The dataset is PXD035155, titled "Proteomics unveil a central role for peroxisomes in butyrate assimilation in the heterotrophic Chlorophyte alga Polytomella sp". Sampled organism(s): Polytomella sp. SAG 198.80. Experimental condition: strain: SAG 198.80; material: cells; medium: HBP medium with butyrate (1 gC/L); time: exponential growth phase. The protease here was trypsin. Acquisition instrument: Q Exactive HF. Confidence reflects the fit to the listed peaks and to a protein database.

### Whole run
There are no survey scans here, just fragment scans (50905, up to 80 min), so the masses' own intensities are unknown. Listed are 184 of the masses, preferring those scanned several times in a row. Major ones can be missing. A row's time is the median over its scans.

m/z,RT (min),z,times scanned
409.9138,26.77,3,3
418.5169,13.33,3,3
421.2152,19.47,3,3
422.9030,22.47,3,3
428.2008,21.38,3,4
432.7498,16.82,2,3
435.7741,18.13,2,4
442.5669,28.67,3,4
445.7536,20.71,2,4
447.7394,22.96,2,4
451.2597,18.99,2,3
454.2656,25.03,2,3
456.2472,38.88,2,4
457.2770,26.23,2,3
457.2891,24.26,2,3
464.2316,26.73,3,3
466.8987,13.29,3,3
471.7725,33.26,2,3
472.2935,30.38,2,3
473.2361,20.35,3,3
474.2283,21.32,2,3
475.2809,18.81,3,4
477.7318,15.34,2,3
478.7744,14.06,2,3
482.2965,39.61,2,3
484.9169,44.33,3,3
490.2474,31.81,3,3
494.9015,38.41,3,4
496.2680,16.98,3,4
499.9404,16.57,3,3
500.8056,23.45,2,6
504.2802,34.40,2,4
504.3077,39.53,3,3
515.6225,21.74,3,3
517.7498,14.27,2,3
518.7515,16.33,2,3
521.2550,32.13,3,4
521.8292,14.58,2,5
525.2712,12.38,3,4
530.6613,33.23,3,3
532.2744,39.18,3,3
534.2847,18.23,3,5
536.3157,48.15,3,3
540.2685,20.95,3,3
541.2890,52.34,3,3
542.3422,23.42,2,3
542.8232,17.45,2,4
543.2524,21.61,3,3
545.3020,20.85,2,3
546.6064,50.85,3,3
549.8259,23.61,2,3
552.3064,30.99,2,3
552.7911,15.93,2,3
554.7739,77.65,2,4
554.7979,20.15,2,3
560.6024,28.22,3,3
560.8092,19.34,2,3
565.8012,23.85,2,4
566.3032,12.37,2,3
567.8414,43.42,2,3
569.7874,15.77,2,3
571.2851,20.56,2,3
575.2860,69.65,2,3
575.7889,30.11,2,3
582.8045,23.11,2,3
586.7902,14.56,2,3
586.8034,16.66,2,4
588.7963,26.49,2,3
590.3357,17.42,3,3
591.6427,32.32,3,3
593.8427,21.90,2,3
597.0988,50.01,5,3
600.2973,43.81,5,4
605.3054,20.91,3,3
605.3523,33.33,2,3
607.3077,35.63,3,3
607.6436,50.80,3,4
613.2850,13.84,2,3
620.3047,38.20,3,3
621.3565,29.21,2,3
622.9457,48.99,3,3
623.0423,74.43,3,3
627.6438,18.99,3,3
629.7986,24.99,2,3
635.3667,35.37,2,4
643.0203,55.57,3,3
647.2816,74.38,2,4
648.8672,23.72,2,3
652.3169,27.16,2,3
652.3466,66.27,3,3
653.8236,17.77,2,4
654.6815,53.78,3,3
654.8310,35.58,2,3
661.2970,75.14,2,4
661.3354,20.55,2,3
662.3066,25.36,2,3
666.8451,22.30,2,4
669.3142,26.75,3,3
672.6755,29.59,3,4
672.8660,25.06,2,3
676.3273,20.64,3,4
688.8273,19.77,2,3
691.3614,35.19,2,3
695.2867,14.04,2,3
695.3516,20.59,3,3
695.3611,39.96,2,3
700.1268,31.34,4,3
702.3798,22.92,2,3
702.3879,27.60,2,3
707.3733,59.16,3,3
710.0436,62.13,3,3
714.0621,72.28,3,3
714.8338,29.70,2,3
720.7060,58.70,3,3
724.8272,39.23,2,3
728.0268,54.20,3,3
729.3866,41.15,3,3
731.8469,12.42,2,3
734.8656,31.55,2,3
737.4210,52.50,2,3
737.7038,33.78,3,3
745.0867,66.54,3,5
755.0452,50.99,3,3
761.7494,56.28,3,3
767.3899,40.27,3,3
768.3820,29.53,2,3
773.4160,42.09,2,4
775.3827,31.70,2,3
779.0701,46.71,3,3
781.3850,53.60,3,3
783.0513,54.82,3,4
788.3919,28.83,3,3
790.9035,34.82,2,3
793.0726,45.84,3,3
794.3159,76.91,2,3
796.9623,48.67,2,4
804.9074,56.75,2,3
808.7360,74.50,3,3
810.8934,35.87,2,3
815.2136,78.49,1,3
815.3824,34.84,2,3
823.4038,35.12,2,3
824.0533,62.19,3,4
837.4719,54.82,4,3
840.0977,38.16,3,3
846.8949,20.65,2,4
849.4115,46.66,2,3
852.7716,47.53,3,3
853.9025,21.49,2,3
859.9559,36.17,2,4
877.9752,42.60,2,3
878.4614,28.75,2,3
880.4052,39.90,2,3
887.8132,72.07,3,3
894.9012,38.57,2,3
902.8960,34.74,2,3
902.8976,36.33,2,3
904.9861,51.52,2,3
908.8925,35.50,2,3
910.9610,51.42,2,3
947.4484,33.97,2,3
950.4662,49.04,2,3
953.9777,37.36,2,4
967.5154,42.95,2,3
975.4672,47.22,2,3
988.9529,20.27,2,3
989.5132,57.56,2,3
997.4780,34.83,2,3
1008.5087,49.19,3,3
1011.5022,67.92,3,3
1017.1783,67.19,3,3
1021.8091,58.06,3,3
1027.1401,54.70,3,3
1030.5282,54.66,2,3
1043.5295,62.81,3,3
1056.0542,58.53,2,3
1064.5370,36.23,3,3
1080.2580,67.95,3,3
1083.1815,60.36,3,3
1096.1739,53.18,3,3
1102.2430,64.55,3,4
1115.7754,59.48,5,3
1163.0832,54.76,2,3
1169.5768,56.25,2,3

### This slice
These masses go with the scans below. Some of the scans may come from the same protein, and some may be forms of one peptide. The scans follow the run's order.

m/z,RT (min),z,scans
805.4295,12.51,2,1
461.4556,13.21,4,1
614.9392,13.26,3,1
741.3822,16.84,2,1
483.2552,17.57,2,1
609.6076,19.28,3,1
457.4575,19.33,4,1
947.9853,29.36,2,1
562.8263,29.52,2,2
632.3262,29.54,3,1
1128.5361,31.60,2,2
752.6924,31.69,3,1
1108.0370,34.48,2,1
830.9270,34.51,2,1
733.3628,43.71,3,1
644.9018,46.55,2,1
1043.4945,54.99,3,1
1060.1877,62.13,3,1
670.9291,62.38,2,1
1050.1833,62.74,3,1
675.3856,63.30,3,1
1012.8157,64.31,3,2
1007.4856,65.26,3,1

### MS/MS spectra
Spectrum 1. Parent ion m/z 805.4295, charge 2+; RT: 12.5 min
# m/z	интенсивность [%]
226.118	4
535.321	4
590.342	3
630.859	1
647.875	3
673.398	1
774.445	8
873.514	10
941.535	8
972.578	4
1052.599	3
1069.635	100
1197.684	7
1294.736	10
Matched peaks: 673.398 = y5 | 774.445 = y6 | 873.514 = y7 | 972.578 = y8 | 1069.635 = y9 | 535.321 = y9(2+) | 1197.684 = y10 | 1294.736 = y11 | 647.875 = y11(2+) | 1052.599 = y9-NH3 | 590.342 = y10-H2O(2+) | 226.118 = internal PQ
Proposed peptide: ADEPQPVVTEQIRK, 99%
Source protein: adenylate kinase (PPAR00522_LOCUS13274, A0A7S0V1Q0, Polytomella parva)

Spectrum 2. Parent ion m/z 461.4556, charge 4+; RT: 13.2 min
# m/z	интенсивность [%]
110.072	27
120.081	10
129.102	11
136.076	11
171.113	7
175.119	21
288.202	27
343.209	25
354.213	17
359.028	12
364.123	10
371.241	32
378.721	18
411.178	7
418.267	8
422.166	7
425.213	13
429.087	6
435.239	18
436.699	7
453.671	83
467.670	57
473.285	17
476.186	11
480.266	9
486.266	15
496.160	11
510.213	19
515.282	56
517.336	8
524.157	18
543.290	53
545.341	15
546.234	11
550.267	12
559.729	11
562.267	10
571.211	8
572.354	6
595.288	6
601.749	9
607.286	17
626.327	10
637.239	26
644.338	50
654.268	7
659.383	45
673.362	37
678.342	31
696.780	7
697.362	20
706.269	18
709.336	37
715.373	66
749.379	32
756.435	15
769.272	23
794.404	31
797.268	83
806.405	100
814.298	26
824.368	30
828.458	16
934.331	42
Matched peaks: 175.119 = y1 | 288.202 = y2 | 435.239 = y3 | 550.267 = y4 | 607.286 = y5 | 654.268 = b5 | 814.298 = b6 | 476.186 = b7(2+) | 371.241 = y3-CH4SO | 486.266 = y4-CH4SO | 543.290 = y5-CH4SO | 644.338 = y6-CH4SO | 715.373 = y7-CH4SO | 828.458 = y8-CH4SO | 364.123 = b3-NH3 | 524.157 = b4-NH3 | 637.239 = b5-NH3 | 797.268 = b6-NH3 | 934.331 = b7-NH3 | 467.670 = b7-NH3(2+) | 559.729 = b9-NH3(2+) | 411.178 = internal HC[Carbamidomethyl]L | 571.211 = internal HC[Carbamidomethyl]LC[Carbamidomethyl] | 110.072 = imm H
Proposed peptide: QDHC[Carbamidomethyl]LC[Carbamidomethyl]HLATGDM[Oxidation]LR, 99%
Source protein: adenylate kinase (PPAR00522_LOCUS13274, A0A7S0V1Q0, Polytomella parva)

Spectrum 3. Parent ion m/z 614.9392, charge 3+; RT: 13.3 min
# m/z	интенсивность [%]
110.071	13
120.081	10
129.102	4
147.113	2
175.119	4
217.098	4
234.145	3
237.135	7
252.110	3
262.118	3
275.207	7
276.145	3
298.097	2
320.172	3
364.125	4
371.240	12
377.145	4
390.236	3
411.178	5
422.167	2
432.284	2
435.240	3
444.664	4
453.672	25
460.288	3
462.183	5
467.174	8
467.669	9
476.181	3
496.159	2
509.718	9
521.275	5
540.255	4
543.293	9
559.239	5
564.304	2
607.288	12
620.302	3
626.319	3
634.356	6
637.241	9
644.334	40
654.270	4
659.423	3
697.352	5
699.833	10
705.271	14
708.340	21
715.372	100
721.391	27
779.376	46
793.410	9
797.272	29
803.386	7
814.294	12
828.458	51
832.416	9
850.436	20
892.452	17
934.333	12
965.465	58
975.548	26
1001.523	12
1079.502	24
The same neutral mass as scan 2, in a different charge state and at about the same time. Shared peaks include that scan's b5, b6, b7(2+), y1, y3 and y5.
Matched peaks: 175.119 = y1 | 435.240 = y3 | 607.288 = y5 | 708.340 = y6 | 779.376 = y7 | 892.452 = y8 | 654.270 = b5 | 814.294 = b6 | 476.181 = b7(2+) | 371.240 = y3-CH4SO | 543.293 = y5-CH4SO | 644.334 = y6-CH4SO | 715.372 = y7-CH4SO | 828.458 = y8-CH4SO | 364.125 = b3-NH3 | 637.241 = b5-NH3 | 797.272 = b6-NH3 | 934.333 = b7-NH3 | 467.174 = b7-H2O(2+) | 467.669 = b7-NH3(2+) | 559.239 = b9-H2O(2+) | 411.178 = internal HC[Carbamidomethyl]L | 110.071 = imm H
Proposed peptide: QDHC[Carbamidomethyl]LC[Carbamidomethyl]HLATGDM[Oxidation]LR, 99%
Source protein: adenylate kinase (PPAR00522_LOCUS13274, A0A7S0V1Q0, Polytomella parva)

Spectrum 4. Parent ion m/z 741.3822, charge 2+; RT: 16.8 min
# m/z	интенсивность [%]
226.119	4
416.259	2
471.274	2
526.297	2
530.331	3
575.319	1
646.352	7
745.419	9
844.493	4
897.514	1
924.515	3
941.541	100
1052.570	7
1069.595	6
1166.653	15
Relative to scan 1, the neutral mass is about 128.09 Da lighter. Shifted by that mass, divided by the ion's charge: scan 1's y6 to 646.352 (y5 here), y7 to 745.419 (y6 here), y8 to 844.493 (y7 here), y9 to 941.541 (y8 here), y9(2+) to 471.274 (y8(2+) here).
Matched peaks: 416.259 = y3 | 646.352 = y5 | 745.419 = y6 | 844.493 = y7 | 941.541 = y8 | 471.274 = y8(2+) | 1069.595 = y9 | 1166.653 = y10 | 924.515 = y8-NH3 | 1052.570 = y9-NH3 | 526.297 = y9-H2O(2+) | 575.319 = y10-NH3(2+) | 226.119 = internal PQ
Proposed peptide: ADEPQPVVTEQIR, 99%
Source protein: adenylate kinase (PPAR00522_LOCUS13274, A0A7S0V1Q0, Polytomella parva)

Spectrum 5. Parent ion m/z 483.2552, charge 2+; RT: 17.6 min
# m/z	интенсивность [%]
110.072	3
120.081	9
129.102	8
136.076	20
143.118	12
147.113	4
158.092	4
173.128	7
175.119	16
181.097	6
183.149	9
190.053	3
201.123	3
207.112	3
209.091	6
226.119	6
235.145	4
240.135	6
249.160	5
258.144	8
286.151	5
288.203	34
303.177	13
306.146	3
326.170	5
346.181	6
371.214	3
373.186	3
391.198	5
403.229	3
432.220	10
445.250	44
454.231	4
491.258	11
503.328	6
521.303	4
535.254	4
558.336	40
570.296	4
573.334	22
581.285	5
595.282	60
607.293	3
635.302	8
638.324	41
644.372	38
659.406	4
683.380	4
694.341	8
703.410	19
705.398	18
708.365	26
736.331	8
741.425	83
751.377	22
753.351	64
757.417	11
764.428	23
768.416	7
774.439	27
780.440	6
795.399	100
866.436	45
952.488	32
Matched peaks: 175.119 = y1 | 303.177 = y2 | 432.220 = y3 | 595.282 = y4 | 708.365 = y5 | 795.399 = y6 | 258.144 = b3 | 158.092 = y1-NH3 | 286.151 = y2-NH3 | 240.135 = b3-H2O | 143.118 = a2 | 136.076 = imm Y
Proposed peptide: GLSLYEQR, 99%
Source protein: W2 domain-containing protein (PPAR00522_LOCUS9897, A0A7S0YJE4, Polytomella parva)

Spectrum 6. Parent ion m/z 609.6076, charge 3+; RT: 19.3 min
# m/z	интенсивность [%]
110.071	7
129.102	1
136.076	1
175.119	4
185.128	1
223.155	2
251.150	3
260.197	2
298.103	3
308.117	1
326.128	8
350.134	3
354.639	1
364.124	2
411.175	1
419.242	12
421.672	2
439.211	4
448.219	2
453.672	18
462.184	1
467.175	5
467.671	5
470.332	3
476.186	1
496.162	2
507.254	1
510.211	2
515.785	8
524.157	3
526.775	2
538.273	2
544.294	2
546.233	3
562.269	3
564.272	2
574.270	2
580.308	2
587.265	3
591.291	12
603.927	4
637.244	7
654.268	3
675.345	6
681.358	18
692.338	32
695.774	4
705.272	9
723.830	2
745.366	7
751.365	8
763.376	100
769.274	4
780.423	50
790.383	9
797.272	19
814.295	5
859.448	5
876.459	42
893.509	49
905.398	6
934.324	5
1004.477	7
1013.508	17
Relative to scan 2, the neutral mass is about 15.99 Da lighter. Recurring here: scan 2's b5, b6 and y1. Moved by the same mass: scan 2's y3 to 419.242, y5 to 591.291.
Matched peaks: 175.119 = y1 | 419.242 = y3 | 591.291 = y5 | 692.338 = y6 | 763.376 = y7 | 876.459 = y8 | 1013.508 = y9 | 723.830 = y12(2+) | 654.268 = b5 | 814.295 = b6 | 574.270 = y5-NH3 | 745.366 = y7-H2O | 364.124 = b3-NH3 | 524.157 = b4-NH3 | 637.244 = b5-NH3 | 797.272 = b6-NH3 | 934.324 = b7-NH3 | 467.175 = b7-H2O(2+) | 467.671 = b7-NH3(2+) | 603.927 = precursor-NH3(3+) | 185.128 = internal LA | 223.155 = internal HL-CO | 251.150 = internal HL | 110.071 = imm H
Proposed peptide: QDHC[Carbamidomethyl]LC[Carbamidomethyl]HLATGDMLR, 99%
Source protein: adenylate kinase (PPAR00522_LOCUS13274, A0A7S0V1Q0, Polytomella parva)

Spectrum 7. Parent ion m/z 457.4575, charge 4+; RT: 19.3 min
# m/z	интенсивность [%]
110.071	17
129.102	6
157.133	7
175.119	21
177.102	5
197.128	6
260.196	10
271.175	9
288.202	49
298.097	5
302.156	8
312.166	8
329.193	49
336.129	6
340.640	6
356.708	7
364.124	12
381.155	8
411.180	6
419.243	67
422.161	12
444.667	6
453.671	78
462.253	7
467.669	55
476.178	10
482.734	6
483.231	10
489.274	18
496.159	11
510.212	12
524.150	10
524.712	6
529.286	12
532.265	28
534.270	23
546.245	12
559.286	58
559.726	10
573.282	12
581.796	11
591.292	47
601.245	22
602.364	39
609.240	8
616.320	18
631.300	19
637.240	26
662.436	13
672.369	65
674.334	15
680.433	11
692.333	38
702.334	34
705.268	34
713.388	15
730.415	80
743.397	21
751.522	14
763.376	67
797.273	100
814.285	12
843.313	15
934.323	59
The same neutral mass as scan 6, in a different charge state and at about the same time. Shared peaks include scan 6's y1, y3, y5, y6 and y7.
Matched peaks: 175.119 = y1 | 288.202 = y2 | 419.243 = y3 | 534.270 = y4 | 591.292 = y5 | 692.333 = y6 | 763.376 = y7 | 381.155 = b3 | 476.178 = b7(2+) | 271.175 = y2-NH3 | 573.282 = y5-H2O | 674.334 = y6-H2O | 364.124 = b3-NH3 | 524.150 = b4-NH3 | 637.240 = b5-NH3 | 797.273 = b6-NH3 | 934.323 = b7-NH3 | 467.669 = b7-NH3(2+) | 559.726 = b9-NH3(2+) | 298.097 = internal HC[Carbamidomethyl] | 411.180 = internal HC[Carbamidomethyl]L | 110.071 = imm H
Proposed peptide: QDHC[Carbamidomethyl]LC[Carbamidomethyl]HLATGDMLR, 99%
Source protein: adenylate kinase (PPAR00522_LOCUS13274, A0A7S0V1Q0, Polytomella parva)

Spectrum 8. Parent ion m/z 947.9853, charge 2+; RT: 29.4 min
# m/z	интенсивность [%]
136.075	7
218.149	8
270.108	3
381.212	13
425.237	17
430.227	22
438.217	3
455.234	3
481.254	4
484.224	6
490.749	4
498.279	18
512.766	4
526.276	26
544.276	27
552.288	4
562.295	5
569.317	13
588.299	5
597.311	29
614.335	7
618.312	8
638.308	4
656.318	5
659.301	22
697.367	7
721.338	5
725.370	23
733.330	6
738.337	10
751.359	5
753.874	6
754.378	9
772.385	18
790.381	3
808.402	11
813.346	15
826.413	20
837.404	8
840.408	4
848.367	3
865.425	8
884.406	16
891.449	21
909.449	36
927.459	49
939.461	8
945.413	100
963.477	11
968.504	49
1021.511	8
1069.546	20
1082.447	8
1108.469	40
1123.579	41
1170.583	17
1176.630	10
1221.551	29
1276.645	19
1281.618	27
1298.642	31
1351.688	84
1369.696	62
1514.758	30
Matched peaks: 218.149 = y2 | 381.212 = y3 | 544.276 = y4 | 659.301 = y5 | 772.385 = y6 | 968.504 = y8 | 1069.546 = y9 | 1170.583 = y10 | 1298.642 = y11 | 1369.696 = y12 | 753.874 = y13(2+) | 891.449 = y16(2+) | 526.276 = b5 | 597.311 = b6 | 725.370 = b7 | 826.413 = b8 | 927.459 = b9 | 512.766 = b10(2+) | 1123.579 = b11 | 562.295 = b11(2+) | 1351.688 = b13 | 1514.758 = b14 | 754.378 = y6-H2O | 1281.618 = y11-NH3 | 808.402 = b8-H2O | 909.449 = b9-H2O | 455.234 = b9-H2O(2+) | 498.279 = a5 | 569.317 = a6 | 939.461 = precursor-NH3(2+) | 425.237 = internal PVID | 484.224 = internal FHAQ | 588.299 = internal PVIDY | 751.359 = internal PVIDYY | 136.075 = imm Y
Proposed peptide: LGAFHAQTTPVIDYYAK, 99%
Source protein: adenylate kinase (PPAR00522_LOCUS13274, A0A7S0V1Q0, Polytomella parva)

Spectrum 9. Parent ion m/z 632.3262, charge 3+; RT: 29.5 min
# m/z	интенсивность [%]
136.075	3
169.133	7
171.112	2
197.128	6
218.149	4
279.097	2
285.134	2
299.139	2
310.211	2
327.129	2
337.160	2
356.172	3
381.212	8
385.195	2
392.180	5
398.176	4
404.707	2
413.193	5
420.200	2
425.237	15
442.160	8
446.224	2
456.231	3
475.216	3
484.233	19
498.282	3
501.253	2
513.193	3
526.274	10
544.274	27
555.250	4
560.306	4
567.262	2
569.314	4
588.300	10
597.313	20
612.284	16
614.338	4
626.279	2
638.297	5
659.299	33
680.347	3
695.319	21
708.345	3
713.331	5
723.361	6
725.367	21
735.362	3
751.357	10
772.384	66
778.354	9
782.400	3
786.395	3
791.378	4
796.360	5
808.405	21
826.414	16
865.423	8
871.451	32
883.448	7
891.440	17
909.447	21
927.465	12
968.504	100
Same neutral mass as scan 8, in a different charge state and at about the same time. The peaks in common include that scan's b9, y2, y3, y4, y5, y6, y8 and y16(2+).
Matched peaks: 218.149 = y2 | 381.212 = y3 | 544.274 = y4 | 659.299 = y5 | 772.384 = y6 | 871.451 = y7 | 968.504 = y8 | 891.440 = y16(2+) | 171.112 = b2 | 526.274 = b5 | 597.313 = b6 | 725.367 = b7 | 826.414 = b8 | 927.465 = b9 | 708.345 = b7-NH3 | 808.405 = b8-H2O | 404.707 = b8-H2O(2+) | 909.447 = b9-H2O | 498.282 = a5 | 569.314 = a6 | 169.133 = internal PV-CO | 197.128 = internal PV | 279.097 = internal DY | 285.134 = internal FH | 310.211 = internal PVI | 337.160 = internal HAQ | 356.172 = internal AFH | 392.180 = internal IDY | 413.193 = internal GAFH | 425.237 = internal PVID | 442.160 = internal DYY | 513.193 = internal DYYA | 588.300 = internal PVIDY | 751.357 = internal PVIDYY | 136.075 = imm Y
Proposed peptide: LGAFHAQTTPVIDYYAK, 99%
Source protein: adenylate kinase (PPAR00522_LOCUS13274, A0A7S0V1Q0, Polytomella parva)

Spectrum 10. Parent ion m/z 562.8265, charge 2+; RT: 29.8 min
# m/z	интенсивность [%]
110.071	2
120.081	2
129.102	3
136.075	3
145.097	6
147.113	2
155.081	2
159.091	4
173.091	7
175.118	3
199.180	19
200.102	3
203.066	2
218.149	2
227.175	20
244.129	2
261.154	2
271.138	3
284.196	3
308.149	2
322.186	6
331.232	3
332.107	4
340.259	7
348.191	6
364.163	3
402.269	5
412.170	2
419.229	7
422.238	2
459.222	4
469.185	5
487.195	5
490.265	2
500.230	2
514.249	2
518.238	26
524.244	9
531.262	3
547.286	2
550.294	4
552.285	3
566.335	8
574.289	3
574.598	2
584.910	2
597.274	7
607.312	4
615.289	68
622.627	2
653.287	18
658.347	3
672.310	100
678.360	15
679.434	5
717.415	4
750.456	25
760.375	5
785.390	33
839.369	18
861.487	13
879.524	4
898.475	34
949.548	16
Matched peaks: 147.113 = y1 | 364.163 = y3 | 518.238 = y5 | 615.289 = y6 | 308.149 = y6(2+) | 672.310 = y7 | 785.390 = y8 | 898.475 = y9 | 227.175 = b2 | 340.259 = b3 | 129.102 = y1-H2O | 199.180 = a2 | 155.081 = internal GP | 284.196 = internal LIG | 469.185 = internal PPGC[Carbamidomethyl]G
Proposed peptide: LILIGPPGC[Carbamidomethyl]GK, 99%
Source protein: adenylate kinase (PPAR00522_LOCUS13274, A0A7S0V1Q0, Polytomella parva)

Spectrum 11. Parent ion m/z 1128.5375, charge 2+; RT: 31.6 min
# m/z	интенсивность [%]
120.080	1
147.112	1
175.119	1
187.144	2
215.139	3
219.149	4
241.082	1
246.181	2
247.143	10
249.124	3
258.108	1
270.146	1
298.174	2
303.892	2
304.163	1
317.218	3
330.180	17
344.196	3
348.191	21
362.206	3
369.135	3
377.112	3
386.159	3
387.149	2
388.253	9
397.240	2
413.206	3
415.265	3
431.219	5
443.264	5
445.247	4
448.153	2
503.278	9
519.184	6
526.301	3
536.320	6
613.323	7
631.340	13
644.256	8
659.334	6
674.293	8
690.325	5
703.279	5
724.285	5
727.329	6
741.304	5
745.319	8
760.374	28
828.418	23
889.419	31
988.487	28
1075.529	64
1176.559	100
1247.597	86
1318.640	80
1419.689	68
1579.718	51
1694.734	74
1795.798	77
Matched peaks: 147.112 = y1 | 246.181 = y2 | 317.218 = y3 | 388.253 = y4 | 503.278 = y5 | 631.340 = y6 | 760.374 = y7 | 889.419 = y8 | 988.487 = y9 | 1075.529 = y10 | 1176.559 = y11 | 1247.597 = y12 | 1318.640 = y13 | 1419.689 = y14 | 1579.718 = y15 | 1694.734 = y16 | 1795.798 = y17 | 247.143 = b2 | 348.191 = b3 | 613.323 = y6-H2O | 330.180 = b3-H2O | 443.264 = b4-H2O | 659.334 = b6-H2O | 219.149 = a2 | 187.144 = internal TL-CO | 215.139 = internal TL | 249.124 = internal FT | 258.108 = internal EQ | 344.196 = internal FTL-H2O | 362.206 = internal FTL | 369.135 = internal EEQ-H2O | 377.112 = internal TDC[Carbamidomethyl] | 387.149 = internal EEQ | 120.080 = imm F
Proposed peptide: VFTLTDC[Carbamidomethyl]TAATSVEEQDAAVK, 99%
Source protein: Isochorismatase-like domain-containing protein (PPAR00522_LOCUS14767, A0A7S0VCW5, Polytomella parva)

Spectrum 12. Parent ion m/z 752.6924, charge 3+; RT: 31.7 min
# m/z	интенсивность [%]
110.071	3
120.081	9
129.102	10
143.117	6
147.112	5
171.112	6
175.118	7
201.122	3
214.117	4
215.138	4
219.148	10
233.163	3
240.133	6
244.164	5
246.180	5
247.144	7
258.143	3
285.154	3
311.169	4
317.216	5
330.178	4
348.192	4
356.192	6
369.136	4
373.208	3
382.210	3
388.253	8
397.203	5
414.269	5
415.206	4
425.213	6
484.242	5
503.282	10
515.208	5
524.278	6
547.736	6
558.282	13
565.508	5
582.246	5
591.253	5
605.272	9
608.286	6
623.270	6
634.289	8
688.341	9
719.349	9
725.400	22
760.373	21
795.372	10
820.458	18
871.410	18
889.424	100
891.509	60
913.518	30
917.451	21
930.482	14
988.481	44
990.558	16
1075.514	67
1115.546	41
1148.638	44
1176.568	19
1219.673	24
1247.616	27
The same neutral mass as scan 11, at another charge and at about the same time. Shared peaks include that scan's y4, y5, y7, y8, y9, y10, y11 and y12.
Matched peaks: 147.112 = y1 | 246.180 = y2 | 317.216 = y3 | 388.253 = y4 | 503.282 = y5 | 760.373 = y7 | 889.424 = y8 | 988.481 = y9 | 1075.514 = y10 | 1176.568 = y11 | 1247.616 = y12 | 247.144 = b2 | 348.192 = b3 | 129.102 = y1-H2O | 871.410 = y8-H2O | 330.178 = b3-H2O | 219.148 = a2 | 143.117 = internal AV-CO | 171.112 = internal AV | 215.138 = internal TL | 120.081 = imm F
Proposed peptide: VFTLTDC[Carbamidomethyl]TAATSVEEQDAAVK, 99%
Source protein: Isochorismatase-like domain-containing protein (PPAR00522_LOCUS14767, A0A7S0VCW5, Polytomella parva)

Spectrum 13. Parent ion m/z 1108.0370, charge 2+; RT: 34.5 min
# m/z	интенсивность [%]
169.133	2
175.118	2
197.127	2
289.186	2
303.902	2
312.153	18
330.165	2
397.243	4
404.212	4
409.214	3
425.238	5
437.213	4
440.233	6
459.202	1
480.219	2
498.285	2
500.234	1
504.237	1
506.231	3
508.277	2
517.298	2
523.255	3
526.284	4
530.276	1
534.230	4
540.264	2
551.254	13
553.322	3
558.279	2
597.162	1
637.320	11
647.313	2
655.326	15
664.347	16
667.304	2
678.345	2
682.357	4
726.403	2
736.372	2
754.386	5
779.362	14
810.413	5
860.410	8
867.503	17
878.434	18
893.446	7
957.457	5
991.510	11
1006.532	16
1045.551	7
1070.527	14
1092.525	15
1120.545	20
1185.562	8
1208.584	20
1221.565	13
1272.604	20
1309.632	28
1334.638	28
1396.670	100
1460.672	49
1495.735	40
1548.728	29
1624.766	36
Matched peaks: 175.118 = y1 | 440.233 = y3 | 553.322 = y4 | 682.357 = y5 | 810.413 = y6 | 957.457 = y7 | 1070.527 = y8 | 1185.562 = y9 | 1272.604 = y10 | 1460.672 = y12 | 197.127 = b2 | 312.153 = b3 | 425.238 = b4 | 526.284 = b5 | 655.326 = b6 | 754.386 = b7 | 664.347 = y5-H2O | 1006.532 = y8-CH4SO | 1396.670 = y12-CH4SO | 1495.735 = y13-CH4SO | 508.277 = b5-H2O | 637.320 = b6-H2O | 736.372 = b7-H2O | 169.133 = a2 | 397.243 = a4 | 726.403 = a7 | 330.165 = internal DLT | 459.202 = internal DLTE
Proposed peptide: PVDLTEVSTSDLM[Oxidation]QEIQHR picked at isotope +1, 99%
Source protein: adenylate kinase (PPAR00522_LOCUS13274, A0A7S0V1Q0, Polytomella parva)

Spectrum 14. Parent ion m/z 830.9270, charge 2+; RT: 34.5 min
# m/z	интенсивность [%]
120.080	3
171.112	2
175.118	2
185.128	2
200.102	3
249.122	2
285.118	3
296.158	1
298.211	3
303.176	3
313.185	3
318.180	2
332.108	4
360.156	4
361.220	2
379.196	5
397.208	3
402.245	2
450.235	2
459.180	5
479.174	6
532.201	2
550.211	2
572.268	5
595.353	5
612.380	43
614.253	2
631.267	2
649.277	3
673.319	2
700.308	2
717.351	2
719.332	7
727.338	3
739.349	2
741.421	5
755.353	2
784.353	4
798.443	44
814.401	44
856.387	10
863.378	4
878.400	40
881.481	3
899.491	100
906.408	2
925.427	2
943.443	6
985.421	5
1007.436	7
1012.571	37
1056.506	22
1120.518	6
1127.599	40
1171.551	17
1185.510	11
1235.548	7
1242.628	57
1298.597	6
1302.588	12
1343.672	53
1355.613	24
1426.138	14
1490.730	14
Matched peaks: 175.118 = y1 | 303.176 = y2 | 402.245 = y3 | 612.380 = y5 | 741.421 = y6 | 798.443 = y7 | 899.491 = y8 | 1012.571 = y9 | 1127.599 = y10 | 1242.628 = y11 | 1343.672 = y12 | 1490.730 = y13 | 171.112 = b2 | 318.180 = b3 | 649.277 = b6 | 595.353 = y5-NH3 | 881.481 = y8-H2O | 631.267 = b6-H2O | 249.122 = internal FT | 332.108 = internal TDD | 397.208 = internal GEPL | 479.174 = internal FTDD | 120.080 = imm F
Proposed peptide: VAFTDDITGEPLVQR, 99%
Source protein: adenylate kinase (PPAR00522_LOCUS13274, A0A7S0V1Q0, Polytomella parva)
Probable second peptide in the scan: QAITAAGSGC[Carbamidomethyl]M[Oxidation]AGLEAEHFISSHE, 3+, precursor 830.70. Ions: 200.102 = b2 | 285.118 = y2 | 313.185 = b3 | 459.180 = y4 | 572.268 = y5 | 719.332 = y6 | 856.387 = y7 | 1185.510 = y10 | 1298.597 = y11 | 1355.613 = y12

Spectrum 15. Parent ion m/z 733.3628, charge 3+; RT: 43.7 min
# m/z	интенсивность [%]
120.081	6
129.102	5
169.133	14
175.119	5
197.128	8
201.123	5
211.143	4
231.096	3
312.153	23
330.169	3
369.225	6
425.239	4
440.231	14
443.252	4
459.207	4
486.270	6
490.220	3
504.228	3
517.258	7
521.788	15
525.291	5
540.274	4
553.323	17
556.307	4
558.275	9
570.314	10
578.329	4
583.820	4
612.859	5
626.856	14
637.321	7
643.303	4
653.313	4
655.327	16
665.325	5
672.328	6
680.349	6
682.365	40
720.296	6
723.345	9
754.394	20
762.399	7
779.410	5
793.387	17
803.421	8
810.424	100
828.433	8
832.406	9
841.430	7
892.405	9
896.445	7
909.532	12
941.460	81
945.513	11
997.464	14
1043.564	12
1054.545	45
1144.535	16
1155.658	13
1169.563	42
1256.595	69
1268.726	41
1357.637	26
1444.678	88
Matched peaks: 175.119 = y1 | 440.231 = y3 | 553.323 = y4 | 682.365 = y5 | 810.424 = y6 | 941.460 = y7 | 1054.545 = y8 | 1169.563 = y9 | 1256.595 = y10 | 1357.637 = y11 | 1444.678 = y12 | 197.128 = b2 | 312.153 = b3 | 425.239 = b4 | 655.327 = b6 | 754.394 = b7 | 841.430 = b8 | 1144.535 = b11 | 665.325 = y5-NH3 | 793.387 = y6-NH3 | 637.321 = b6-H2O | 169.133 = a2 | 231.096 = internal TE | 443.252 = internal LTEV | 459.207 = internal DLTE
Proposed peptide: PVDLTEVSTSDLMQEIQHR, 99%
Source protein: adenylate kinase (PPAR00522_LOCUS13274, A0A7S0V1Q0, Polytomella parva)

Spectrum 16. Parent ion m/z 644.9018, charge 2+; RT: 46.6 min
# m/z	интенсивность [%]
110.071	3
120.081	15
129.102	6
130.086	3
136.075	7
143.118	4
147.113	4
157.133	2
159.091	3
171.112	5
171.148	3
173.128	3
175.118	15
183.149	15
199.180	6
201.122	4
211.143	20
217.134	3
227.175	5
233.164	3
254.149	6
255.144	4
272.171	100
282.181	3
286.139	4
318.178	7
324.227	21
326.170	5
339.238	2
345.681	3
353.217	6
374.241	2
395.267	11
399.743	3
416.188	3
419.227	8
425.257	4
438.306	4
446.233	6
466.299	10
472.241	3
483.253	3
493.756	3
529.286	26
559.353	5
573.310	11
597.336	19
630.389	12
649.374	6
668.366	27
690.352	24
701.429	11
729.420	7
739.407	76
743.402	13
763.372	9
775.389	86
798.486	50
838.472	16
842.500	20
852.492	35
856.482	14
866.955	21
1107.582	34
Matched peaks: 175.118 = y1 | 272.171 = y2 | 597.336 = y5 | 668.366 = y6 | 739.407 = y7 | 852.492 = y8 | 227.175 = b2 | 324.227 = b3 | 255.144 = y2-NH3 | 483.253 = y4-NH3 | 199.180 = a2 | 282.181 = internal APL | 326.170 = internal PLD | 353.217 = internal IAAP | 395.267 = internal PLIA | 466.299 = internal PLIAA
Proposed peptide: ILPLIAAPLDPR, 99%
Source protein: Pyridoxamine kinase/Phosphomethylpyrimidine kinase domain-containing protein (PPAR00522_LOCUS11151, A0A7S0UXJ2, Polytomella parva)

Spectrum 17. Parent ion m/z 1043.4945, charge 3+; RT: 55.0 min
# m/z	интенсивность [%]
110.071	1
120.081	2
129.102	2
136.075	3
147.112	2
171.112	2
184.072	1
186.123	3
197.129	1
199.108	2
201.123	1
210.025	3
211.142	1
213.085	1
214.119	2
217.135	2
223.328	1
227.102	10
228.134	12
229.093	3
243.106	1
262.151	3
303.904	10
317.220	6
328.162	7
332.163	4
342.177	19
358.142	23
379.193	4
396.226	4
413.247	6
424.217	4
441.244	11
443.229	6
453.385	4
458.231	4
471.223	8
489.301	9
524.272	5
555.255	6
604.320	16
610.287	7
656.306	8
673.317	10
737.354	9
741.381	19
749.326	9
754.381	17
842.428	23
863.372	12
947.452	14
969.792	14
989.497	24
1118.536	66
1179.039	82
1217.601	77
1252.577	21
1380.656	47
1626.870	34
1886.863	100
Matched peaks: 147.112 = y1 | 317.220 = y3 | 489.301 = y5 | 604.320 = y6 | 741.381 = y7 | 842.428 = y8 | 989.497 = y9 | 1118.536 = y10 | 1217.601 = y11 | 1380.656 = y12 | 1886.863 = y16 | 1179.039 = y20(2+) | 228.134 = b2 | 342.177 = b3 | 441.244 = b4 | 129.102 = y1-H2O | 201.123 = y4-NH3(2+) | 424.217 = b4-NH3 | 555.255 = b5-NH3 | 656.306 = b6-NH3 | 754.381 = b7-H2O | 413.247 = a4 | 171.112 = internal GI | 186.123 = internal NV-CO | 197.129 = internal VP | 199.108 = internal PE-CO | 214.119 = internal NV | 227.102 = internal PE | 229.093 = internal NN | 328.162 = internal NNV | 332.163 = internal VMT | 358.142 = internal PEM | 471.223 = internal PEML | 110.071 = imm H | 120.081 = imm F | 136.075 = imm Y
Proposed peptide: LNNVMTVPEMLYDNNYVEFTHDATGIK, 99%
Source protein: TIP41-like protein (PPAR00522_LOCUS7230, A0A6U0V0Z3, Polytomella parva)

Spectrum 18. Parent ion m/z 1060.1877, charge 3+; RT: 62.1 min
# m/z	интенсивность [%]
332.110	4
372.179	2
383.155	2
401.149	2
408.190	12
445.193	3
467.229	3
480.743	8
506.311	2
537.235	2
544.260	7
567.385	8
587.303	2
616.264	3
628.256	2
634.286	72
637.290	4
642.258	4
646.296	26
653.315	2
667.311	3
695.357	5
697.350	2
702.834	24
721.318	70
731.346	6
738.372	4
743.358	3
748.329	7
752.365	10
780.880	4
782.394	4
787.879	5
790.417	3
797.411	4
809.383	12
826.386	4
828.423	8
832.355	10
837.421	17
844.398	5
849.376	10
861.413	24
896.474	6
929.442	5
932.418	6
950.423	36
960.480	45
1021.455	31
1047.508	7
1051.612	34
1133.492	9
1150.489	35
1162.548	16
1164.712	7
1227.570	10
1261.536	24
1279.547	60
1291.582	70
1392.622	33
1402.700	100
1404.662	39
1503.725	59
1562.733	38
Matched peaks: 408.190 = y3 | 537.235 = y4 | 634.286 = y5 | 721.318 = y6 | 849.376 = y7 | 950.423 = y8 | 1021.455 = y9 | 1150.489 = y10 | 1279.547 = y11 | 1392.622 = y12 | 1562.733 = y14 | 748.329 = b7 | 861.413 = b8 | 960.480 = b9 | 480.743 = b9(2+) | 1047.508 = b10 | 1162.548 = b11 | 1291.582 = b12 | 646.296 = b12(2+) | 1404.662 = b13 | 702.834 = b13(2+) | 1503.725 = b14 | 752.365 = b14(2+) | 837.421 = b16(2+) | 832.355 = y7-NH3 | 932.418 = y8-H2O | 1261.536 = y11-H2O | 797.411 = b8-CH4SO | 637.290 = b12-H2O(2+) | 743.358 = b14-H2O(2+) | 828.423 = b16-H2O(2+) | 332.110 = internal SDE | 372.179 = internal IEE | 401.149 = internal PEC[Propionamide] | 445.193 = internal SDEI
Proposed peptide: KAM[Oxidation]ESGQLVSDEIVIGLIEEATQSPEC[Propionamide]SK, 75%
Source protein: adenylate kinase (PPAR00522_LOCUS13274, A0A7S0V1Q0, Polytomella parva), if the peptide is right

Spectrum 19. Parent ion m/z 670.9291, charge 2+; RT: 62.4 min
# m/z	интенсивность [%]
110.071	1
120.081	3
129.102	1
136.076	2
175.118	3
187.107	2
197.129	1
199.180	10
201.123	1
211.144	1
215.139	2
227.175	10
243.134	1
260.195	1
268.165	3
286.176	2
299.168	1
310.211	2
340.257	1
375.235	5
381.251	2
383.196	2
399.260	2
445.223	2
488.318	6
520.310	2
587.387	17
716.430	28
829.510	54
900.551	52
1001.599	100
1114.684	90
Matched peaks: 175.118 = y1 | 375.235 = y3 | 488.318 = y4 | 587.387 = y5 | 716.430 = y6 | 829.510 = y7 | 900.551 = y8 | 1001.599 = y9 | 1114.684 = y10 | 227.175 = b2 | 340.257 = b3 | 199.180 = a2 | 197.129 = internal LT-H2O | 201.123 = internal LS | 215.139 = internal LT | 243.134 = internal LE | 268.165 = internal LTA-H2O | 286.176 = internal LTA | 399.260 = internal LLTA
Proposed peptide: LLLTALEVLSLR, 99%
Source protein: W2 domain-containing protein (PPAR00522_LOCUS9897, A0A7S0YJE4, Polytomella parva)

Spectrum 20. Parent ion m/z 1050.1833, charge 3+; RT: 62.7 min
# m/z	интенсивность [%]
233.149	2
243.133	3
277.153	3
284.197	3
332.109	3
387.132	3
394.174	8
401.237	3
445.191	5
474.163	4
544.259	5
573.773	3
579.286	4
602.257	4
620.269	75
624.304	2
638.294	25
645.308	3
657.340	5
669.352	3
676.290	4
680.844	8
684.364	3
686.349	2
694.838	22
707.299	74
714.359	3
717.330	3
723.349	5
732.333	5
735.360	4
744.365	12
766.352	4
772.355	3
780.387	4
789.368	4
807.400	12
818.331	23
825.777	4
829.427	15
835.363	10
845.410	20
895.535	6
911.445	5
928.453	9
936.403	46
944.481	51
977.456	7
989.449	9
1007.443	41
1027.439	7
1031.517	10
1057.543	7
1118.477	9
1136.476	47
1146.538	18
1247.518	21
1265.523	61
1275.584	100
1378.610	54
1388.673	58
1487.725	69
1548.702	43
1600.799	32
Matched peaks: 394.174 = y3 | 620.269 = y5 | 707.299 = y6 | 835.363 = y7 | 936.403 = y8 | 1007.443 = y9 | 1136.476 = y10 | 1265.523 = y11 | 1378.610 = y12 | 1548.702 = y14 | 732.333 = b7 | 845.410 = b8 | 944.481 = b9 | 1031.517 = b10 | 1146.538 = b11 | 573.773 = b11(2+) | 1275.584 = b12 | 638.294 = b12(2+) | 1388.673 = b13 | 694.838 = b13(2+) | 1487.725 = b14 | 744.365 = b14(2+) | 1600.799 = b15 | 829.427 = b16(2+) | 602.257 = y5-H2O | 818.331 = y7-NH3 | 989.449 = y9-H2O | 1118.477 = y10-H2O | 1247.518 = y11-H2O | 766.352 = y14-NH3(2+) | 928.453 = y17-H2O(2+) | 735.360 = b14-H2O(2+) | 243.133 = internal EI | 284.197 = internal IGL | 332.109 = internal SDE | 387.132 = internal PEC[Carbamidomethyl] | 445.191 = internal SDEI | 474.163 = internal SPEC[Carbamidomethyl]
Proposed peptide: KAMESGQLVSDEIVIGLIEEATQSPEC[Carbamidomethyl]SK, 99%
Source protein: adenylate kinase (PPAR00522_LOCUS13274, A0A7S0V1Q0, Polytomella parva)

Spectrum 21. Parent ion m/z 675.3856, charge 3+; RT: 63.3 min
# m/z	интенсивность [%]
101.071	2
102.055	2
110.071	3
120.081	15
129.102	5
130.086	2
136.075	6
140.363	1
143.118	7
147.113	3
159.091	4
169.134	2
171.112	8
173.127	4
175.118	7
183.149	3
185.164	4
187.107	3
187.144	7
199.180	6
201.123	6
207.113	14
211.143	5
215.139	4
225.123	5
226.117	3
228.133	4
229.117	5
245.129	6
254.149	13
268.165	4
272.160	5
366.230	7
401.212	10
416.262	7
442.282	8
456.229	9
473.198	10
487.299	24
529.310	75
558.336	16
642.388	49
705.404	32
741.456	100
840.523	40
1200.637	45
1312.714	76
Matched peaks: none
Proposed peptide: none found

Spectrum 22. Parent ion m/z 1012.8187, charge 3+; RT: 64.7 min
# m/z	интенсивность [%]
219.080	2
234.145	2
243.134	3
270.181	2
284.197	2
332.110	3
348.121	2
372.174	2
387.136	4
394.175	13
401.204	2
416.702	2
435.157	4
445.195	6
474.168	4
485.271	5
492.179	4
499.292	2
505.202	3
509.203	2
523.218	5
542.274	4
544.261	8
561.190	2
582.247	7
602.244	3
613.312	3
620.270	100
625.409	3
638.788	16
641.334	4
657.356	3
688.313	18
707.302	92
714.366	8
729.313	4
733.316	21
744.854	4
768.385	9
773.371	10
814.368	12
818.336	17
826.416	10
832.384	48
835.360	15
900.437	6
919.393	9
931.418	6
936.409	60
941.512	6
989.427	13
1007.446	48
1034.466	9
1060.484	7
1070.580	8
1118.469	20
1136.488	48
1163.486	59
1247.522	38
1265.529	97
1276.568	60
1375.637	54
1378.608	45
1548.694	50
Relative to scan 20, this peptide measures about 112.09 Da lighter. Recurring here: scan 20's y5, y6, y7, y8, y9, y10, y11 and y12. Shifted by that mass: that scan's b8 to 733.316 (b7 here), b9 to 832.384 (b8 here), b12 to 1163.486 (b11 here), b13 to 1276.568 (b12 here), b14 to 1375.637 (b13 here).
Matched peaks: 234.145 = y2 | 394.175 = y3 | 523.218 = y4 | 620.270 = y5 | 707.302 = y6 | 835.360 = y7 | 936.409 = y8 | 1007.446 = y9 | 1136.488 = y10 | 1265.529 = y11 | 1378.608 = y12 | 219.080 = b2 | 348.121 = b3 | 435.157 = b4 | 492.179 = b5 | 733.316 = b7 | 832.384 = b8 | 1163.486 = b11 | 1276.568 = b12 | 1375.637 = b13 | 505.202 = y4-H2O | 818.336 = y7-NH3 | 989.427 = y9-H2O | 1118.469 = y10-H2O | 1247.522 = y11-H2O | 474.168 = b5-H2O | 768.385 = b8-CH4SO | 814.368 = b8-H2O | 243.134 = internal EI | 270.181 = internal VIG | 284.197 = internal IGL | 332.110 = internal SDE | 372.174 = internal IEE | 445.195 = internal SDEI
Proposed peptide: AM[Oxidation]ESGQLVSDEIVIGLIEEATQSPEC[Carbamidomethyl]SK, 99%
Source protein: adenylate kinase (PPAR00522_LOCUS13274, A0A7S0V1Q0, Polytomella parva)

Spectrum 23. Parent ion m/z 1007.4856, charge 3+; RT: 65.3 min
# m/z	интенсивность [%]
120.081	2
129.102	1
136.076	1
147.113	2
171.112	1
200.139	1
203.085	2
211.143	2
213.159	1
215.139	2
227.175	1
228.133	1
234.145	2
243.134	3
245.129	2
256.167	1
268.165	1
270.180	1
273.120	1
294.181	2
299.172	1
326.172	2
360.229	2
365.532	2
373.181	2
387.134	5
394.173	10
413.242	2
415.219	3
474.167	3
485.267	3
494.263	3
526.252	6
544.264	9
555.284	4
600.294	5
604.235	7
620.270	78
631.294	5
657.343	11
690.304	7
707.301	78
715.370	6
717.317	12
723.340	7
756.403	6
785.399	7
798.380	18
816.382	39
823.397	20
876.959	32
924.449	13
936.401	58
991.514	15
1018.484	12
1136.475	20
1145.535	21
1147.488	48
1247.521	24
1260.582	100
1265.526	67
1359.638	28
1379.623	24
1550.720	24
Against scan 22, the neutral mass is about 16.00 Da lighter. The peaks in common include scan 22's y2, y3, y5, y6, y8, y10 and y11. Shifted by that mass: that scan's b2 to 203.085, b7 to 717.317, b8 to 816.382, b11 to 1147.488, b12 to 1260.582.
Matched peaks: 147.113 = y1 | 234.145 = y2 | 394.173 = y3 | 620.270 = y5 | 707.301 = y6 | 936.401 = y8 | 1136.475 = y10 | 1265.526 = y11 | 203.085 = b2 | 604.235 = b6 | 717.317 = b7 | 816.382 = b8 | 1147.488 = b11 | 1260.582 = b12 | 1359.638 = b13 | 129.102 = y1-H2O | 1247.521 = y11-H2O | 798.380 = b8-H2O | 171.112 = internal IG | 213.159 = internal LV | 215.139 = internal EI-CO | 227.175 = internal LI | 243.134 = internal EI | 270.180 = internal VIG | 273.120 = internal SGQ | 299.172 = internal GQL | 387.134 = internal PEC[Carbamidomethyl] | 415.219 = internal LVSD
Proposed peptide: AMESGQLVSDEIVIGLIEEATQSPEC[Carbamidomethyl]SK, 99%
Source protein: adenylate kinase (PPAR00522_LOCUS13274, A0A7S0V1Q0, Polytomella parva)

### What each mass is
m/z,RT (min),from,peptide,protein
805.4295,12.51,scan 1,ADEPQPVVTEQIRK,adenylate kinase (A0A7S0V1Q0)
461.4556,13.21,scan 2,QDHC[Carbamidomethyl]LC[Carbamidomethyl]HLATGDM[Oxidation]LR,adenylate kinase (A0A7S0V1Q0)
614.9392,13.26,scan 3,QDHC[Carbamidomethyl]LC[Carbamidomethyl]HLATGDM[Oxidation]LR,adenylate kinase (A0A7S0V1Q0)
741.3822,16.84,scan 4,ADEPQPVVTEQIR,adenylate kinase (A0A7S0V1Q0)
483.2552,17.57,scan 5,GLSLYEQR,W2 domain-containing protein (A0A7S0YJE4)
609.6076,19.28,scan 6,QDHC[Carbamidomethyl]LC[Carbamidomethyl]HLATGDMLR,adenylate kinase (A0A7S0V1Q0)
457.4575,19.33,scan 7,QDHC[Carbamidomethyl]LC[Carbamidomethyl]HLATGDMLR,adenylate kinase (A0A7S0V1Q0)
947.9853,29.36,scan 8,LGAFHAQTTPVIDYYAK,adenylate kinase (A0A7S0V1Q0)
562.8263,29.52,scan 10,LILIGPPGC[Carbamidomethyl]GK,adenylate kinase (A0A7S0V1Q0)
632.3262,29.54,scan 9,LGAFHAQTTPVIDYYAK,adenylate kinase (A0A7S0V1Q0)
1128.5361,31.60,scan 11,VFTLTDC[Carbamidomethyl]TAATSVEEQDAAVK,Isochorismatase-like domain-containing protein (A0A7S0VCW5)
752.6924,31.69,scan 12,VFTLTDC[Carbamidomethyl]TAATSVEEQDAAVK,Isochorismatase-like domain-containing protein (A0A7S0VCW5)
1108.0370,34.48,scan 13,PVDLTEVSTSDLM[Oxidation]QEIQHR picked at isotope +1,adenylate kinase (A0A7S0V1Q0)
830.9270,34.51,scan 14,VAFTDDITGEPLVQR,adenylate kinase (A0A7S0V1Q0)
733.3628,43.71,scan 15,PVDLTEVSTSDLMQEIQHR,adenylate kinase (A0A7S0V1Q0)
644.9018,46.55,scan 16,ILPLIAAPLDPR,Pyridoxamine kinase/Phosphomethylpyrimidine kinase domain-containing protein (A0A7S0UXJ2)
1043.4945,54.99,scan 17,LNNVMTVPEMLYDNNYVEFTHDATGIK,TIP41-like protein (A0A6U0V0Z3)
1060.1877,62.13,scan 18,KAM[Oxidation]ESGQLVSDEIVIGLIEEATQSPEC[Propionamide]SK (uncertain),"adenylate kinase (A0A7S0V1Q0), if the peptide is right"
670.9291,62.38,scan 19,LLLTALEVLSLR,W2 domain-containing protein (A0A7S0YJE4)
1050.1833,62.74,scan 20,KAMESGQLVSDEIVIGLIEEATQSPEC[Carbamidomethyl]SK,adenylate kinase (A0A7S0V1Q0)
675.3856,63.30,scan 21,unassigned,-
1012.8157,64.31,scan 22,AM[Oxidation]ESGQLVSDEIVIGLIEEATQSPEC[Carbamidomethyl]SK,adenylate kinase (A0A7S0V1Q0)
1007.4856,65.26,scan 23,AMESGQLVSDEIVIGLIEEATQSPEC[Carbamidomethyl]SK,adenylate kinase (A0A7S0V1Q0)

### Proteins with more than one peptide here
- Scans 1, 2, 3, 4, 6, 7, 8, 9, 10, 13, 14, 15, 20, 22 and 23: 9 peptides of adenylate kinase (PPAR00522_LOCUS13274, A0A7S0V1Q0, Polytomella parva). These scans cover residues 2-20, 31-41, 50-64, 79-107, 174-188, 200-216 and 223-236 of its 238 residues. Scan 18 may belong here too.
- Scans 5 and 19: 2 peptides of W2 domain-containing protein (PPAR00522_LOCUS9897, A0A7S0YJE4, Polytomella parva). These scans cover residues 64-83 of its 163 residues.